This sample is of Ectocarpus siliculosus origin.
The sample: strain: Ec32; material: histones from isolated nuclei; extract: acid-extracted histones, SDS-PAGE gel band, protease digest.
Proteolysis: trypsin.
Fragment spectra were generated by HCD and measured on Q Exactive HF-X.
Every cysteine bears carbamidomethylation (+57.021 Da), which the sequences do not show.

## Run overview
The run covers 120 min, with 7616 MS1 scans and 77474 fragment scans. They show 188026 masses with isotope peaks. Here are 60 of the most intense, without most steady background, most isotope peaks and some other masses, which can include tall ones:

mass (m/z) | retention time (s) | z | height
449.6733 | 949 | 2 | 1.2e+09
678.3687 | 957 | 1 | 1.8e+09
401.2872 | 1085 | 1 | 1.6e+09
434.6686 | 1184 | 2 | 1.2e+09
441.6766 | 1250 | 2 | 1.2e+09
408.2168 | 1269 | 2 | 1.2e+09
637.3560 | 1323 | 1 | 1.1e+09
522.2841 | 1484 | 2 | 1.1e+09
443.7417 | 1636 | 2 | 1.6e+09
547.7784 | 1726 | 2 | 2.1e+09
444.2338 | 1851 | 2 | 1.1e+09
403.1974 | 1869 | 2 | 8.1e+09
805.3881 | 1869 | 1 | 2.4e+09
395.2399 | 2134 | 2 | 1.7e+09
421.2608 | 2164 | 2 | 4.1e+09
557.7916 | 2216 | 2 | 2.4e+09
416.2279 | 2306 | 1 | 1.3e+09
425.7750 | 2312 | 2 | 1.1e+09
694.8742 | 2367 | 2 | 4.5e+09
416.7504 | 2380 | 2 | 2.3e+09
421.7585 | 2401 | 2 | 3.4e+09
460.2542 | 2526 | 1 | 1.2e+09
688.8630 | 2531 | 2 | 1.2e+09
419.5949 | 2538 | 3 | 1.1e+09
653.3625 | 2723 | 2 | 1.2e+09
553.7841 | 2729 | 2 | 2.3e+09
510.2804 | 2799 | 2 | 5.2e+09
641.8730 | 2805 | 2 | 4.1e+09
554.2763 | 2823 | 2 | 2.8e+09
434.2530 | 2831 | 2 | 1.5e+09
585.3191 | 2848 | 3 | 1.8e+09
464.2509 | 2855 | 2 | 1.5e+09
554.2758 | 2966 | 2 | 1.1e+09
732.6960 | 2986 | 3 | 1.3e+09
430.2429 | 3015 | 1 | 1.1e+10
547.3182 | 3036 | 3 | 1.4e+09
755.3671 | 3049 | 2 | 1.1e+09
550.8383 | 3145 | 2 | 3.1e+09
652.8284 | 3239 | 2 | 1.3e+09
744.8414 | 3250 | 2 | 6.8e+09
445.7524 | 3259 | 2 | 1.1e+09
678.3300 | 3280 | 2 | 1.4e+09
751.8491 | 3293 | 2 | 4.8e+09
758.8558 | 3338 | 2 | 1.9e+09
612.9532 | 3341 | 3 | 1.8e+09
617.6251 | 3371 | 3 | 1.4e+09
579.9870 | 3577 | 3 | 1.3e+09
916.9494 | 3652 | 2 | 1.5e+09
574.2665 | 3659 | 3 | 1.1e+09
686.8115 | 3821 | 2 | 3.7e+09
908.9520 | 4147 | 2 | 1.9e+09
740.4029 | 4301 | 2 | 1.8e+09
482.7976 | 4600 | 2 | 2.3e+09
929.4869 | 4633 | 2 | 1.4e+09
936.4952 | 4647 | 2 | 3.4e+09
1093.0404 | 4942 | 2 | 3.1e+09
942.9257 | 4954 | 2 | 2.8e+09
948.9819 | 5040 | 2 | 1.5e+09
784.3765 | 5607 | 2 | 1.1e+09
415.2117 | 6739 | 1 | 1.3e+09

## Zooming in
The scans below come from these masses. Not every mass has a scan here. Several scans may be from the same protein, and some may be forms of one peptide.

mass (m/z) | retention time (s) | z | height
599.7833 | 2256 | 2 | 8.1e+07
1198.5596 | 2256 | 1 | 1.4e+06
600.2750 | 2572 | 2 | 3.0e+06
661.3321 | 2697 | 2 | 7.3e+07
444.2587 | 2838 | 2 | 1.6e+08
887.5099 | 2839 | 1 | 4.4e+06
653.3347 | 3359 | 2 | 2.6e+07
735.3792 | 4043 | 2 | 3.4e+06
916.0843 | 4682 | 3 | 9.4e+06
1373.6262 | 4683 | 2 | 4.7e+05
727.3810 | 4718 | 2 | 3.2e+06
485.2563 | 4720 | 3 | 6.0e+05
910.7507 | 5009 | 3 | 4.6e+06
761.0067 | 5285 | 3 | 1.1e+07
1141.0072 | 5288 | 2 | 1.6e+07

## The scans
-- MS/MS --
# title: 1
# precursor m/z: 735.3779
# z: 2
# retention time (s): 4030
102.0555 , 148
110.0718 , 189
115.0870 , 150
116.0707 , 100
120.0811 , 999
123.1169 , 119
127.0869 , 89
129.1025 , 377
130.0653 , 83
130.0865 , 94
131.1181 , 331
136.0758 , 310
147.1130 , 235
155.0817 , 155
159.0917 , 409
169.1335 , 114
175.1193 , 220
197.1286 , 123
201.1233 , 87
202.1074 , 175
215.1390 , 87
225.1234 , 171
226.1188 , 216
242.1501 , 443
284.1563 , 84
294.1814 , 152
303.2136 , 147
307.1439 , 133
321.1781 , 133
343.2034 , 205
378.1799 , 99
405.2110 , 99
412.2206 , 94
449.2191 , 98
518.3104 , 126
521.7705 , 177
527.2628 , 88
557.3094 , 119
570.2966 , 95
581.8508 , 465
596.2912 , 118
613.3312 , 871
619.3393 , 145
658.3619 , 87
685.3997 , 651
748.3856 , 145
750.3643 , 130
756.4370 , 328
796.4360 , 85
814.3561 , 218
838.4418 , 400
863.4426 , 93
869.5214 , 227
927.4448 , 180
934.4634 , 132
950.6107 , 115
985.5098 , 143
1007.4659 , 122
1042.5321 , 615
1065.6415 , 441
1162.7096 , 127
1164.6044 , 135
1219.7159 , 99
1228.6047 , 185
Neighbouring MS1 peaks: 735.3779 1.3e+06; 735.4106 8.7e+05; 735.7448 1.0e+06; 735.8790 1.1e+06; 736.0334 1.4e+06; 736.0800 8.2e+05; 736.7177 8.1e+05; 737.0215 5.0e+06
Ranking:
#1 LQSTLIAM[Oxidation]FAACK | 0.99
Source protein: Sedoheptulose-bisphosphatase (SBP, D7FKR0)
Interpreted peaks: y1 = 147.1130, y2 = 307.1439, y3 = 378.1799, y4 = 449.2191, y5 = 596.2912, y7 = 814.3561, y8 = 927.4448, y11 = 1228.6047, b2 = 242.1501, y1-H2O = 129.1025, y1-NH3 = 130.0865, y7-CH4SO = 750.3643, y8-CH4SO = 863.4426, y11-CH4SO = 1164.6044, b2-NH3 = 225.1234, b4-H2O = 412.2206, imm(F) = 120.0811
Likely also present: RLDLDPQFGPPVLAPAVDRK/3 at m/z 735.41, with y2 = 303.2136, b5 = 613.3312, y6 = 685.3997, y7 = 756.4370, b7 = 838.4418, y8 = 869.5214, b8 = 985.5098, b9 = 1042.5321, y10 = 1065.6415, y12 = 1219.7159

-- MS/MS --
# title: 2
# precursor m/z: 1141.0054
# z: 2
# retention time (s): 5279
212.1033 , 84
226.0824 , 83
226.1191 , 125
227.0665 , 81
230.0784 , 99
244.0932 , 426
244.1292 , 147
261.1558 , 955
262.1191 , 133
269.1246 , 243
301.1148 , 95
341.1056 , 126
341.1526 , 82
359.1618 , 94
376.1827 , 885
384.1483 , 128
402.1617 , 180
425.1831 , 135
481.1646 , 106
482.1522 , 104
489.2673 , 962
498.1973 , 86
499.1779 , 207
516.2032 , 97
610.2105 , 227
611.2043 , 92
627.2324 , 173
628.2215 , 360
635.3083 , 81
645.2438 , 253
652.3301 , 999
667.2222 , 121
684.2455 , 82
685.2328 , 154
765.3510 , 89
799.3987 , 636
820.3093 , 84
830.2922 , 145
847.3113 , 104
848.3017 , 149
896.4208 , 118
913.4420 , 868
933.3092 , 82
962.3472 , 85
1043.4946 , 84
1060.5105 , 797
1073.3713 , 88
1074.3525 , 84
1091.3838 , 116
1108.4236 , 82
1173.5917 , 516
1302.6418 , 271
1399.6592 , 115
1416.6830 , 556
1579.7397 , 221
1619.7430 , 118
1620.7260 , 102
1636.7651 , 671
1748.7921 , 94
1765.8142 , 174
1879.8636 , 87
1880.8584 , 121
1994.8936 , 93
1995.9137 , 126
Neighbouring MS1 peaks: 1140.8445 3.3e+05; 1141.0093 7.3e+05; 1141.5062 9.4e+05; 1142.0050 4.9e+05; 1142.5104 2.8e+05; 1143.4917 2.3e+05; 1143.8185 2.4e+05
Ranking:
#1 GTQDNEGYNELFNFYLDNK | 0.99
Source protein: Sedoheptulose-bisphosphatase (SBP, D7FKR0)
Interpreted peaks: y2 = 261.1558, y3 = 376.1827, y4 = 489.2673, y5 = 652.3301, y6 = 799.3987, y7 = 913.4420, y8 = 1060.5105, y9 = 1173.5917, y10 = 1302.6418, y11 = 1416.6830, y12 = 1579.7397, y13 = 1636.7651, y14 = 1765.8142, y15 = 1879.8636, y16 = 1994.8936, b4 = 402.1617, b5 = 516.2032, b6 = 645.2438, b10 = 1108.4236, y2-NH3 = 244.1292, y3-NH3 = 359.1618, y5-NH3 = 635.3083, y7-NH3 = 896.4208, y8-NH3 = 1043.4946, y11-NH3 = 1399.6592, y13-NH3 = 1619.7430, y14-NH3 = 1748.7921, b3-H2O = 269.1246, b4-H2O = 384.1483, b5-H2O = 498.1973, b5-NH3 = 499.1779, b6-H2O = 627.2324, b6-NH3 = 628.2215, b8-H2O = 847.3113, b8-NH3 = 848.3017, b9-NH3 = 962.3472, b10-NH3 = 1091.3838, internal-DN = 230.0784, internal-QD = 244.0932, internal-FN = 262.1191, internal-NEG = 301.1148, internal-NFY = 425.1831, y15+i = 1880.8584, y16+i = 1995.9137

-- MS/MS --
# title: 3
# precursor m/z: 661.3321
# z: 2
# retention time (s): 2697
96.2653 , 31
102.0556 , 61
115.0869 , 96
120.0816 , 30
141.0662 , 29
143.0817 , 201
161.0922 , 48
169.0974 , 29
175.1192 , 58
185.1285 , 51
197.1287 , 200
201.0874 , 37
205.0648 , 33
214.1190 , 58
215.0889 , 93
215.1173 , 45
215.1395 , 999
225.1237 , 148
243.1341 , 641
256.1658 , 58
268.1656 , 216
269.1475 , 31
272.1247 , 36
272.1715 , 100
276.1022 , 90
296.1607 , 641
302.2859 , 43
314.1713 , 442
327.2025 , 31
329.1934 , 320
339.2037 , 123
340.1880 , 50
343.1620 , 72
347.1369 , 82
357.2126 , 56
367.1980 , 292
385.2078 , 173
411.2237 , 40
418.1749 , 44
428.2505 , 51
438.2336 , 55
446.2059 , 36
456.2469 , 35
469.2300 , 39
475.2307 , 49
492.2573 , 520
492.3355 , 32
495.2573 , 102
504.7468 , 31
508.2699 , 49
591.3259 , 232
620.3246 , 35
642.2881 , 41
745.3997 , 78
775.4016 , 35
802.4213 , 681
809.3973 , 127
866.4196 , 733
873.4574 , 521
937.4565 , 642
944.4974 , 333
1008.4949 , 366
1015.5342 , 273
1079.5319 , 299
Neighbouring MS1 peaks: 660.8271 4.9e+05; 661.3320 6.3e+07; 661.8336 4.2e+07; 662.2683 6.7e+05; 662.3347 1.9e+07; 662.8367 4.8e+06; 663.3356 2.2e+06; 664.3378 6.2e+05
Ranking:
#1 ELAAAGM[Oxidation]AVYGPR | 0.99
Source protein: Sedoheptulose-bisphosphatase (SBP, D7FKR0)
Interpreted peaks: y1 = 175.1192, y2 = 272.1715, y3 = 329.1934, y4 = 492.2573, y5 = 591.3259, y7 = 809.3973, y8 = 866.4196, y9 = 937.4565, y9^2 = 469.2300, y10 = 1008.4949, y10^2 = 504.7468, y11 = 1079.5319, b2 = 243.1341, b3 = 314.1713, b4 = 385.2078, b5 = 456.2469, y4-NH3 = 475.2307, y7-CH4SO = 745.3997, y8-CH4SO = 802.4213, y9-CH4SO = 873.4574, y10-CH4SO = 944.4974, y11-CH4SO = 1015.5342, b2-H2O = 225.1237, b3-H2O = 296.1607, b4-H2O = 367.1980, b5-H2O = 438.2336, b6-H2O = 495.2573, b7-H2O = 642.2881, a1 = 102.0556, a2 = 215.1395, a4 = 357.2126, a5 = 428.2505, internal-AA-CO = 115.0869, internal-AA = 143.0817, internal-LA = 185.1285, internal-GM[Oxidation] = 205.0648, internal-AAA = 214.1190, internal-LAA = 256.1658, internal-AGM[Oxidation] = 276.1022, internal-LAAA = 327.2025, internal-AAGM[Oxidation] = 347.1369

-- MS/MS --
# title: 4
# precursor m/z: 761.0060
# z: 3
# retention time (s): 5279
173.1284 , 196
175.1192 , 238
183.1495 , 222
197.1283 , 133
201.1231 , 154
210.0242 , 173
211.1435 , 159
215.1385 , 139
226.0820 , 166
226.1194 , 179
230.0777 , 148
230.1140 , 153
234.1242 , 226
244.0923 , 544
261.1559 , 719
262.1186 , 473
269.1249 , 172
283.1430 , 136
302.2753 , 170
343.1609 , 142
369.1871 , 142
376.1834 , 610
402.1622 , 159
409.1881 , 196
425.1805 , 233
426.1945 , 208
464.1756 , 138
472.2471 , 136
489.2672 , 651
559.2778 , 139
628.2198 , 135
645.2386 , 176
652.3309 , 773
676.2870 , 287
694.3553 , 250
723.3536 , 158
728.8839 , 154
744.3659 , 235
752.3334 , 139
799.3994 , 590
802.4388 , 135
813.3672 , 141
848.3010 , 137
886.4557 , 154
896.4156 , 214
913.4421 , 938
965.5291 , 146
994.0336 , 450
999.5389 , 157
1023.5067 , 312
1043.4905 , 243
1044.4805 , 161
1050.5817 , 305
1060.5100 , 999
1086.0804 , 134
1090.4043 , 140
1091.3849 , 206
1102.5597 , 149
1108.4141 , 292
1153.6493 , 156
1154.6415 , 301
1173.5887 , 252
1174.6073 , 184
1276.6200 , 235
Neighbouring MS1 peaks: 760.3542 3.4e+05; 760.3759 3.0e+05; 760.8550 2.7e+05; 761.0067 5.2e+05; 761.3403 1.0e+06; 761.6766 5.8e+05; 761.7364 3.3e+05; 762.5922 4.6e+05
Same neutral mass as scan 2, at another charge and at about the same time. The peaks in common include scan 2's y2, y3, y4, y5, y6, y7, y8 and y9.
Ranking:
#1 GTQDNEGYNELFNFYLDNK | 0.99
Source protein: Sedoheptulose-bisphosphatase (SBP, D7FKR0)
Interpreted peaks: y2 = 261.1559, y3 = 376.1834, y4 = 489.2672, y5 = 652.3309, y6 = 799.3994, y7 = 913.4421, y8 = 1060.5100, y9 = 1173.5887, b4 = 402.1622, b10 = 1108.4141, y7-NH3 = 896.4156, y8-NH3 = 1043.4905, b3-H2O = 269.1249, b6-NH3 = 628.2198, b8-NH3 = 848.3010, b10-H2O = 1090.4043, b10-NH3 = 1091.3849, internal-DN = 230.0777, internal-TQ = 230.1140, internal-FN-CO = 234.1242, internal-QD = 244.0923, internal-FN = 262.1186, internal-LDN = 343.1609, internal-FNF = 409.1881, internal-NFY = 425.1805, internal-NEGY = 464.1756

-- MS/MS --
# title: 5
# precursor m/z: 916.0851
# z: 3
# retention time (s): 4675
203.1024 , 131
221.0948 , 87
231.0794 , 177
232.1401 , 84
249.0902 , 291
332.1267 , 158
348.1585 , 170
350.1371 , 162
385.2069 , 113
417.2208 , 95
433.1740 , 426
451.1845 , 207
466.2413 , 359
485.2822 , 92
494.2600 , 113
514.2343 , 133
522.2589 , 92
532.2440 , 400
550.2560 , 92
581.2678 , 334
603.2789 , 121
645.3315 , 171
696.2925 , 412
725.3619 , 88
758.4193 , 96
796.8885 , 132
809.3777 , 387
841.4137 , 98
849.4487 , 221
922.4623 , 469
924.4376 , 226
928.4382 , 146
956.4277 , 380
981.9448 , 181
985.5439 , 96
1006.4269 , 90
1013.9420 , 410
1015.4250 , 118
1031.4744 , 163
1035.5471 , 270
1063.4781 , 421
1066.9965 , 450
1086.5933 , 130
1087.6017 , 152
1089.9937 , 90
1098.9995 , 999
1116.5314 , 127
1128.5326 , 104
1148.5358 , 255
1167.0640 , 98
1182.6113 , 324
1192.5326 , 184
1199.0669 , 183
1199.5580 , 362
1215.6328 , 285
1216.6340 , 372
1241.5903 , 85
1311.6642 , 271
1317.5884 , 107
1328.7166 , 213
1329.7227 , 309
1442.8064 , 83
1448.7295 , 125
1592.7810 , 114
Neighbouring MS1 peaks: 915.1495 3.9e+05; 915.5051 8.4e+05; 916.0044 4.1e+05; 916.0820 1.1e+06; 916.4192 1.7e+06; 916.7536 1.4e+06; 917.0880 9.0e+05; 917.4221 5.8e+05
Ranking:
#1 TTM[Oxidation]TVAVDGM[Oxidation]DGSHEFLLIDDFSGR | 0.99
Source protein: Sedoheptulose-bisphosphatase (SBP, D7FKR0)
Interpreted peaks: y2 = 232.1401, y4 = 466.2413, y5 = 581.2678, y6 = 696.2925, y7 = 809.3777, y8 = 922.4623, y9 = 1035.5471, y10 = 1182.6113, y11 = 1311.6642, y12 = 1448.7295, y14 = 1592.7810, y14^2 = 796.8885, y17^2 = 956.4277, y18^2 = 1013.9420, y19^2 = 1063.4781, y20^2 = 1098.9995, y21^2 = 1148.5358, y22^2 = 1199.0669, b2 = 203.1024, b3 = 350.1371, b4 = 451.1845, b5 = 550.2560, y17-CH4SO^2 = 924.4376, y18-CH4SO^2 = 981.9448, y19-CH4SO^2 = 1031.4744, y20-CH4SO^2 = 1066.9965, y20-H2O^2 = 1089.9937, y21-CH4SO^2 = 1116.5314, b3-H2O = 332.1267, b4-H2O = 433.1740, b5-H2O = 532.2440, b6-H2O = 603.2789, a5 = 522.2589, internal-TM[Oxidation]-CO = 221.0948, internal-TM[Oxidation]-H2O = 231.0794, internal-TM[Oxidation] = 249.0902, internal-M[Oxidation]TV = 348.1585, internal-VAVD = 385.2069, y22^2+i = 1199.5580

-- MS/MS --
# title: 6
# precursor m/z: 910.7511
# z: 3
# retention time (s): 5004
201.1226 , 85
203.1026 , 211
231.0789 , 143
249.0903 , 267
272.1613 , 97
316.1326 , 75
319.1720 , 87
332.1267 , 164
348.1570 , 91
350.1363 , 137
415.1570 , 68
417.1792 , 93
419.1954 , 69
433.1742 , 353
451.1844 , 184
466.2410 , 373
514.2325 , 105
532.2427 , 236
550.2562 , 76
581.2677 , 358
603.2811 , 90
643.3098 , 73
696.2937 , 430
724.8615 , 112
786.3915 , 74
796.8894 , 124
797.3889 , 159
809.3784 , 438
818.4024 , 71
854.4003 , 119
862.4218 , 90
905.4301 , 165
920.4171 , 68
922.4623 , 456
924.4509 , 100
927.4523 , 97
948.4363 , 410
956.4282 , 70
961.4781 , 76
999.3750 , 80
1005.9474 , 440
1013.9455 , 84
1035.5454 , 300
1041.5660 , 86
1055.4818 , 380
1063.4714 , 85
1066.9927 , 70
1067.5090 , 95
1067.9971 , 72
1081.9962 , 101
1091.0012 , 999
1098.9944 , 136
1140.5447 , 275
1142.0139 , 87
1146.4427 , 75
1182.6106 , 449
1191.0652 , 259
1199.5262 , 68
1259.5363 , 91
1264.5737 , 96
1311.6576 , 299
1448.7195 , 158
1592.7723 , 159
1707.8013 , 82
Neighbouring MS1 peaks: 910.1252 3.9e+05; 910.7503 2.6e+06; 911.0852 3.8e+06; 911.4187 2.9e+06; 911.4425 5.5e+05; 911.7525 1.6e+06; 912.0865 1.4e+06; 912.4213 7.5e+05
Against scan 5, this peptide measures about 16.00 Da lighter. Recurring here: that scan's y7, y8, y9, y10, y11, y12, y14 and y14^2. Moved by the same mass, divided by the ion's charge: scan 5's y17^2 to 948.4363, y18^2 to 1005.9474, y19^2 to 1055.4818, y20^2 to 1091.0012, y22^2 to 1191.0652.
Ranking:
#1 TTM[Oxidation]TVAVDGMDGSHEFLLIDDFSGR | 0.99
Source protein: Sedoheptulose-bisphosphatase (SBP, D7FKR0)
Interpreted peaks: y3 = 319.1720, y4 = 466.2410, y5 = 581.2677, y6 = 696.2937, y7 = 809.3784, y8 = 922.4623, y9 = 1035.5454, y10 = 1182.6106, y11 = 1311.6576, y12 = 1448.7195, y12^2 = 724.8615, y14 = 1592.7723, y14^2 = 796.8894, y15 = 1707.8013, y15^2 = 854.4003, y17^2 = 948.4363, y18^2 = 1005.9474, y19^2 = 1055.4818, y20^2 = 1091.0012, y22^2 = 1191.0652, y23^2 = 1264.5737, b2 = 203.1026, b3 = 350.1363, b4 = 451.1844, b5 = 550.2562, y8-NH3 = 905.4301, y20-H2O^2 = 1081.9962, b3-H2O = 332.1267, b4-H2O = 433.1742, b5-H2O = 532.2427, b6-H2O = 603.2811, internal-TV = 201.1226, internal-TM[Oxidation]-H2O = 231.0789, internal-TM[Oxidation] = 249.0903, internal-TVA = 272.1613, internal-M[Oxidation]TV = 348.1570, internal-M[Oxidation]TVA = 419.1954, y14^2+i = 797.3889

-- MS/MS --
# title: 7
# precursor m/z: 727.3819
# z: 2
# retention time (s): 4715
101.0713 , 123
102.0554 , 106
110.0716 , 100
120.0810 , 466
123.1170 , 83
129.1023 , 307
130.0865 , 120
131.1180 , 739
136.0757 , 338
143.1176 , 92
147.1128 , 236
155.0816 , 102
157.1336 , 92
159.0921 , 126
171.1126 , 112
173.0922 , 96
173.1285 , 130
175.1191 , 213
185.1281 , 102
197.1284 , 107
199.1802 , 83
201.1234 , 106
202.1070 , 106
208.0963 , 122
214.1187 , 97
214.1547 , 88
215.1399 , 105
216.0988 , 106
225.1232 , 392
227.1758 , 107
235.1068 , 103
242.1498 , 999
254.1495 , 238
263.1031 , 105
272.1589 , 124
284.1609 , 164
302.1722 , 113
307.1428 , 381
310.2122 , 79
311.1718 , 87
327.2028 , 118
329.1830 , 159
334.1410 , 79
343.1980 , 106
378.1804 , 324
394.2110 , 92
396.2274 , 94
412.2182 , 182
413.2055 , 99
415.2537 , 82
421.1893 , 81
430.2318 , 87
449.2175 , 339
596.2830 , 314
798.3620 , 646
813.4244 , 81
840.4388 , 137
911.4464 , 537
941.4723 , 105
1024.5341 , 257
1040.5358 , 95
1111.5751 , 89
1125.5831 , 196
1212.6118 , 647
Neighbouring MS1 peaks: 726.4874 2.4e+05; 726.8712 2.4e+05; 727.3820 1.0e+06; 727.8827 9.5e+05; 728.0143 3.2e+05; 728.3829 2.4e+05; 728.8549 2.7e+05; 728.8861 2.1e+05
Compared with scan 1, the neutral mass is about 15.99 Da lighter. The peaks in common include that scan's b2, y1, y2, y3, y4 and y5. Shifted by that mass: scan 1's y7 to 798.3620, y8 to 911.4464, y11 to 1212.6118.
Ranking:
#1 LQSTLIAMFAACK | 0.99
Source protein: Sedoheptulose-bisphosphatase (SBP, D7FKR0)
Interpreted peaks: y1 = 147.1128, y2 = 307.1428, y3 = 378.1804, y4 = 449.2175, y5 = 596.2830, y7 = 798.3620, y8 = 911.4464, y9 = 1024.5341, y10 = 1125.5831, y11 = 1212.6118, b2 = 242.1498, b3 = 329.1830, b4 = 430.2318, y1-H2O = 129.1023, y1-NH3 = 130.0865, b2-NH3 = 225.1232, b3-H2O = 311.1718, b4-H2O = 412.2182, b4-NH3 = 413.2055, a2 = 214.1547, internal-IA-CO = 157.1336, internal-IA = 185.1281, internal-TL-H2O = 197.1284, internal-LI-CO = 199.1802, internal-TL = 215.1399, internal-QS = 216.0988, internal-LI = 227.1758, internal-STL-H2O = 284.1609, internal-STL = 302.1722, internal-STLI = 415.2537, internal-AMFA = 421.1893, imm(Q) = 101.0713, imm(F) = 120.0810

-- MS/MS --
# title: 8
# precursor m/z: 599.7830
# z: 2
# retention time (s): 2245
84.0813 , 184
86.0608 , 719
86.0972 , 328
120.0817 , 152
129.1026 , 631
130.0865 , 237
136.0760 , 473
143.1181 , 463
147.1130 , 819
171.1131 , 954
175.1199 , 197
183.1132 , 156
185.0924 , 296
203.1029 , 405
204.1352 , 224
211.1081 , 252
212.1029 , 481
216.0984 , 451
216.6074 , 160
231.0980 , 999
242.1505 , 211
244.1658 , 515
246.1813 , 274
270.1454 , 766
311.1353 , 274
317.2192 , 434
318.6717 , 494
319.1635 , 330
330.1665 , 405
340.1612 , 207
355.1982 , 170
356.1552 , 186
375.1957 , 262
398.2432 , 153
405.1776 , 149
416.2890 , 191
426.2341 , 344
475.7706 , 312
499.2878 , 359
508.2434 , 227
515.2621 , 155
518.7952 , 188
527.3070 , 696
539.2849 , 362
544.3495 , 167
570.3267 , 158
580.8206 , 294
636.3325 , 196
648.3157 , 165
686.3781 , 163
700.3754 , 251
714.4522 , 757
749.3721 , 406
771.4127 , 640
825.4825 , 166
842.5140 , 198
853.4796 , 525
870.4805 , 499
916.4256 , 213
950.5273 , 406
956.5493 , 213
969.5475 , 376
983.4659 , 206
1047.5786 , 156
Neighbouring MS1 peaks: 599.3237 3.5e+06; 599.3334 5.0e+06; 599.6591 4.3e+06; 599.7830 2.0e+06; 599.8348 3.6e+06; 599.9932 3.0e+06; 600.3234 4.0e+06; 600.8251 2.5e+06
Ranking:
#1 TNSFTTIDDGK | 0.90
Source protein: Sedoheptulose-bisphosphatase (SBP, D7FKR0)
Interpreted peaks: y1 = 147.1130, y2 = 204.1352, y3 = 319.1635, y6 = 648.3157, y7 = 749.3721, y9 = 983.4659, b2 = 216.0984, y1-H2O = 129.1026, y1-NH3 = 130.0865, imm(K-NH3) = 84.0813, imm(L/I) = 86.0972, imm(F) = 120.0817

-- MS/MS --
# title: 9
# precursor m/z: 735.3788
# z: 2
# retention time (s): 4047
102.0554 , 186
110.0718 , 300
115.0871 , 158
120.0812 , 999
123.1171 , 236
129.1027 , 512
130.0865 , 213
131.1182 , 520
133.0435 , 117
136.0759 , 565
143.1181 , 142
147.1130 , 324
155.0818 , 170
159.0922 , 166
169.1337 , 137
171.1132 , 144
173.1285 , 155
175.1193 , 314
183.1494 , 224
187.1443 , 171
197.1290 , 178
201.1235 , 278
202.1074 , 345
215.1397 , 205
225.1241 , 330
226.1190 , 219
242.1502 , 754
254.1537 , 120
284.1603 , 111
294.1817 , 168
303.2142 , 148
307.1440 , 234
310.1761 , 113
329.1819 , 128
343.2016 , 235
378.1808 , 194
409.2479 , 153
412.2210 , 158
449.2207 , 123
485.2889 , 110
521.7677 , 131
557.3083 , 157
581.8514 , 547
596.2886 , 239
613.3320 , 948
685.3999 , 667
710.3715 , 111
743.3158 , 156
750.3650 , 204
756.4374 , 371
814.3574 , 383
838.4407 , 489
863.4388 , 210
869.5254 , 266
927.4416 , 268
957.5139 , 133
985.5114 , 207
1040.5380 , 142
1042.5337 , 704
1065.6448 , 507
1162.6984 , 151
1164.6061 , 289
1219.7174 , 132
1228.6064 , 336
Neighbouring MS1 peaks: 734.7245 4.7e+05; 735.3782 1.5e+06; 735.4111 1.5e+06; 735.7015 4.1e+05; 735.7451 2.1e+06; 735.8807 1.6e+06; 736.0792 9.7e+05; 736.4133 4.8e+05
The same precursor as scan 1 and at about the same time. Shared peaks include that scan's y1, y2, y3, y4, y5, y7, y8 and y11.
Ranking:
#1 LQSTLIAM[Oxidation]FAACK | 0.99
Source protein: Sedoheptulose-bisphosphatase (SBP, D7FKR0)
Interpreted peaks: y1 = 147.1130, y2 = 307.1440, y3 = 378.1808, y4 = 449.2207, y5 = 596.2886, y6 = 743.3158, y7 = 814.3574, y8 = 927.4416, y9 = 1040.5380, y11 = 1228.6064, b2 = 242.1502, b3 = 329.1819, y1-H2O = 129.1027, y1-NH3 = 130.0865, y7-CH4SO = 750.3650, y11-CH4SO = 1164.6061, b2-NH3 = 225.1241, b4-H2O = 412.2210, imm(F) = 120.0812, imm(C(cam)) = 133.0435
Likely also present: RLDLDPQFGPPVLAPAVDRK/3 at m/z 735.41, with y2 = 303.2142, b5 = 613.3320, y6 = 685.3999, y7 = 756.4374, b7 = 838.4407, y8 = 869.5254, b8 = 985.5114, b9 = 1042.5337, y10 = 1065.6448, y11 = 1162.6984, y12 = 1219.7174

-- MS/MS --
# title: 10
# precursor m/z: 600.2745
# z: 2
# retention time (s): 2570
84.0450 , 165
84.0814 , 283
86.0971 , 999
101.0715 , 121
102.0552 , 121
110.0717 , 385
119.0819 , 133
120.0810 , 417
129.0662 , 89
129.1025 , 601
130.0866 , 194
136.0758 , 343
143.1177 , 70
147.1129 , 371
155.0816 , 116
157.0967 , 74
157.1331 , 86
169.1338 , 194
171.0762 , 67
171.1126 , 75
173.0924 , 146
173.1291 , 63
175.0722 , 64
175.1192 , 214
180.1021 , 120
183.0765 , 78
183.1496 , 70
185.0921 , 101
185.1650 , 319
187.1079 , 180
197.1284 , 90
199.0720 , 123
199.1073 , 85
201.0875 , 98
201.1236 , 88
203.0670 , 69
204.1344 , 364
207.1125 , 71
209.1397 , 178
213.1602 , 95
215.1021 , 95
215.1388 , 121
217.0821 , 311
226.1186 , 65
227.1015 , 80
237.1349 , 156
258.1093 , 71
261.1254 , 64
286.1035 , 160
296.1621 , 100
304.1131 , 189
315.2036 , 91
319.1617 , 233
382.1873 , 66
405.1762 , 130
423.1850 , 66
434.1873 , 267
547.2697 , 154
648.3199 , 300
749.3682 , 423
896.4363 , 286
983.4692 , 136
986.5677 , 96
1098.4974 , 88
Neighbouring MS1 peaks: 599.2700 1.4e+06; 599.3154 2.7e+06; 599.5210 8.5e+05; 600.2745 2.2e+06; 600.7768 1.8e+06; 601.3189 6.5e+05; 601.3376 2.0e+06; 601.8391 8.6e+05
Against scan 8, this peptide measures about 0.98 Da heavier. The peaks in common include scan 8's y1, y2, y3, y6, y7 and y9. Moved by the same mass: that scan's b2 to 217.0821.
Ranking:
#1 TN[Deamidated]SFTTIDDGK | 0.99
Source protein: Sedoheptulose-bisphosphatase (SBP, D7FKR0)
Interpreted peaks: y1 = 147.1129, y2 = 204.1344, y3 = 319.1617, y4 = 434.1873, y5 = 547.2697, y6 = 648.3199, y7 = 749.3682, y8 = 896.4363, y9 = 983.4692, y10 = 1098.4974, b2 = 217.0821, b3 = 304.1131, y1-H2O = 129.1025, y1-NH3 = 130.0866, y2-NH3 = 187.1079, b2-H2O = 199.0720, b3-H2O = 286.1035, internal-N[Deamidated]S-CO = 175.0722, internal-TI-H2O = 197.1284, internal-N[Deamidated]S = 203.0670, internal-TI = 215.1388, imm(K-NH3) = 84.0814, imm(L/I) = 86.0971, imm(F) = 120.0810

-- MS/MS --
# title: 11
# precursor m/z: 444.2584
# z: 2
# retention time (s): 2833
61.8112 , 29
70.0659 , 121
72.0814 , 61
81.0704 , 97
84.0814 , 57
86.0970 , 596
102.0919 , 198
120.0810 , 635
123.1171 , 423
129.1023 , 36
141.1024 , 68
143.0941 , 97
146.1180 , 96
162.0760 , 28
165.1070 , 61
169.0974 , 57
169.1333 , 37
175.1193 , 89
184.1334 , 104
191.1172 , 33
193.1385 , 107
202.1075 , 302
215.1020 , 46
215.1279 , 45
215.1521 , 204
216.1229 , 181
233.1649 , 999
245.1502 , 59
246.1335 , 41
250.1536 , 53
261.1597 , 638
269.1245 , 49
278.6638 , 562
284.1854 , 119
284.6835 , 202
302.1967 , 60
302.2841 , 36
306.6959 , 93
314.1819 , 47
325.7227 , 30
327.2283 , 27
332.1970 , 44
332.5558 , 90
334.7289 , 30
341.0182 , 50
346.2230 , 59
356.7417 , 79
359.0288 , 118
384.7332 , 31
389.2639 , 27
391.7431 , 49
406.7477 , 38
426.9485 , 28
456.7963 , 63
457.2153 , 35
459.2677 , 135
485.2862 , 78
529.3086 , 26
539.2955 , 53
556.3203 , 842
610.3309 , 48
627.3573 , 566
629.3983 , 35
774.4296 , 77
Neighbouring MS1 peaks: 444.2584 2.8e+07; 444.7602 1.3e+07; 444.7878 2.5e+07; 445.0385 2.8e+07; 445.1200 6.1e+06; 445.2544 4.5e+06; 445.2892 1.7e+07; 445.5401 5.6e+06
Ranking:
#1 LFAPGNLR | 0.95
Source protein: Sedoheptulose-bisphosphatase (SBP, D7FKR0)
Interpreted peaks: y1 = 175.1193, y4 = 459.2677, y5 = 556.3203, y5^2 = 278.6638, y6 = 627.3573, y6^2 = 314.1819, y7 = 774.4296, b2 = 261.1597, b3 = 332.1970, y5-NH3 = 539.2955, y6-NH3 = 610.3309, a2 = 233.1649, internal-AP-CO = 141.1024, internal-AP = 169.0974, internal-PGN = 269.1245, imm(P) = 70.0659, imm(L/I) = 86.0970, imm(F) = 120.0810

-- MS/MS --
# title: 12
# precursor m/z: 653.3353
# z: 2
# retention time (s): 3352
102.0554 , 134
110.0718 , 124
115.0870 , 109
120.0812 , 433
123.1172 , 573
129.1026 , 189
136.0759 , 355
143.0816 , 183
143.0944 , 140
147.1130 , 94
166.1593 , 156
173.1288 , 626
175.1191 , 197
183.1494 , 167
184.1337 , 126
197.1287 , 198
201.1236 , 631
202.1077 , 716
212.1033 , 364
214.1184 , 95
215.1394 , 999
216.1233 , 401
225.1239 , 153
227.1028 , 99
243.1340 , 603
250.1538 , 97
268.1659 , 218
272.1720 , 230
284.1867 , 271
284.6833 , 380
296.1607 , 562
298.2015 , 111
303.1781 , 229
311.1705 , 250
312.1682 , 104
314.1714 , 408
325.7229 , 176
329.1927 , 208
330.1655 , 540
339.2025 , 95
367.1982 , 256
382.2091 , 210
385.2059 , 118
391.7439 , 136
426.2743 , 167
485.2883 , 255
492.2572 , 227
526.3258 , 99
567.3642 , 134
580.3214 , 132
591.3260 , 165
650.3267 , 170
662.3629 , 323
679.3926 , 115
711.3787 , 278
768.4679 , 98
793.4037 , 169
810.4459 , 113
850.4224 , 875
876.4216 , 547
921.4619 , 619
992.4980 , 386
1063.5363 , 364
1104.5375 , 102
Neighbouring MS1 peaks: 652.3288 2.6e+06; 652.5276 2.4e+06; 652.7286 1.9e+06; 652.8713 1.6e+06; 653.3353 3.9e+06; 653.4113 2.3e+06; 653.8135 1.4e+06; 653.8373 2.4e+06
Relative to scan 3, the neutral mass is about 15.99 Da lighter. The peaks in common include that scan's b2, b3, b4, y1, y2, y3, y4 and y5. Moved by the same mass: that scan's y7 to 793.4037, y8 to 850.4224, y9 to 921.4619, y10 to 992.4980, y11 to 1063.5363.
Ranking:
#1 ELAAAGMAVYGPR | 0.99
Source protein: Sedoheptulose-bisphosphatase (SBP, D7FKR0)
Interpreted peaks: y1 = 175.1191, y2 = 272.1720, y3 = 329.1927, y4 = 492.2572, y5 = 591.3260, y6 = 662.3629, y7 = 793.4037, y8 = 850.4224, y9 = 921.4619, y10 = 992.4980, y11 = 1063.5363, b2 = 243.1340, b3 = 314.1714, b4 = 385.2059, y3-NH3 = 312.1682, b2-H2O = 225.1239, b3-H2O = 296.1607, b4-H2O = 367.1982, a1 = 102.0554, a2 = 215.1394, internal-AA-CO = 115.0870, internal-AA = 143.0816, internal-AAA = 214.1184, imm(Y) = 136.0759

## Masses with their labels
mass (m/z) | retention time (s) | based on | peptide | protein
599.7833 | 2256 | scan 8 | TNSFTTIDDGK | SBP
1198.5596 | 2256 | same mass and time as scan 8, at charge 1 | TNSFTTIDDGK | SBP
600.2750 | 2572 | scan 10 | TN[Deamidated]SFTTIDDGK | SBP
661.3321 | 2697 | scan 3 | ELAAAGM[Oxidation]AVYGPR | SBP
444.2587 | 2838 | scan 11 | LFAPGNLR | SBP
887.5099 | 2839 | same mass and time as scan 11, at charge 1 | LFAPGNLR | SBP
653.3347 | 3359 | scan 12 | ELAAAGMAVYGPR | SBP
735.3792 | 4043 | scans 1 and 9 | LQSTLIAM[Oxidation]FAACK | SBP
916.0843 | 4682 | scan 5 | TTM[Oxidation]TVAVDGM[Oxidation]DGSHEFLLIDDFSGR | SBP
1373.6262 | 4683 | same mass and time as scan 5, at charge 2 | TTM[Oxidation]TVAVDGM[Oxidation]DGSHEFLLIDDFSGR | SBP
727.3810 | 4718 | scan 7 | LQSTLIAMFAACK | SBP
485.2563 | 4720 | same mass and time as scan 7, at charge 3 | LQSTLIAMFAACK | SBP
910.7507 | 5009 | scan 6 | TTM[Oxidation]TVAVDGMDGSHEFLLIDDFSGR | SBP
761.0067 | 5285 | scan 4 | GTQDNEGYNELFNFYLDNK | SBP
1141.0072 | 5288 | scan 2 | GTQDNEGYNELFNFYLDNK | SBP

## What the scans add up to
- Scans 1, 2, 3, 4, 5, 6, 7, 8, 9, 10, 11 and 12: 6 peptides of Sedoheptulose-bisphosphatase (SBP, D7FKR0). These scans cover residues 84-96, 198-235 and 242-279 of its 380 residues.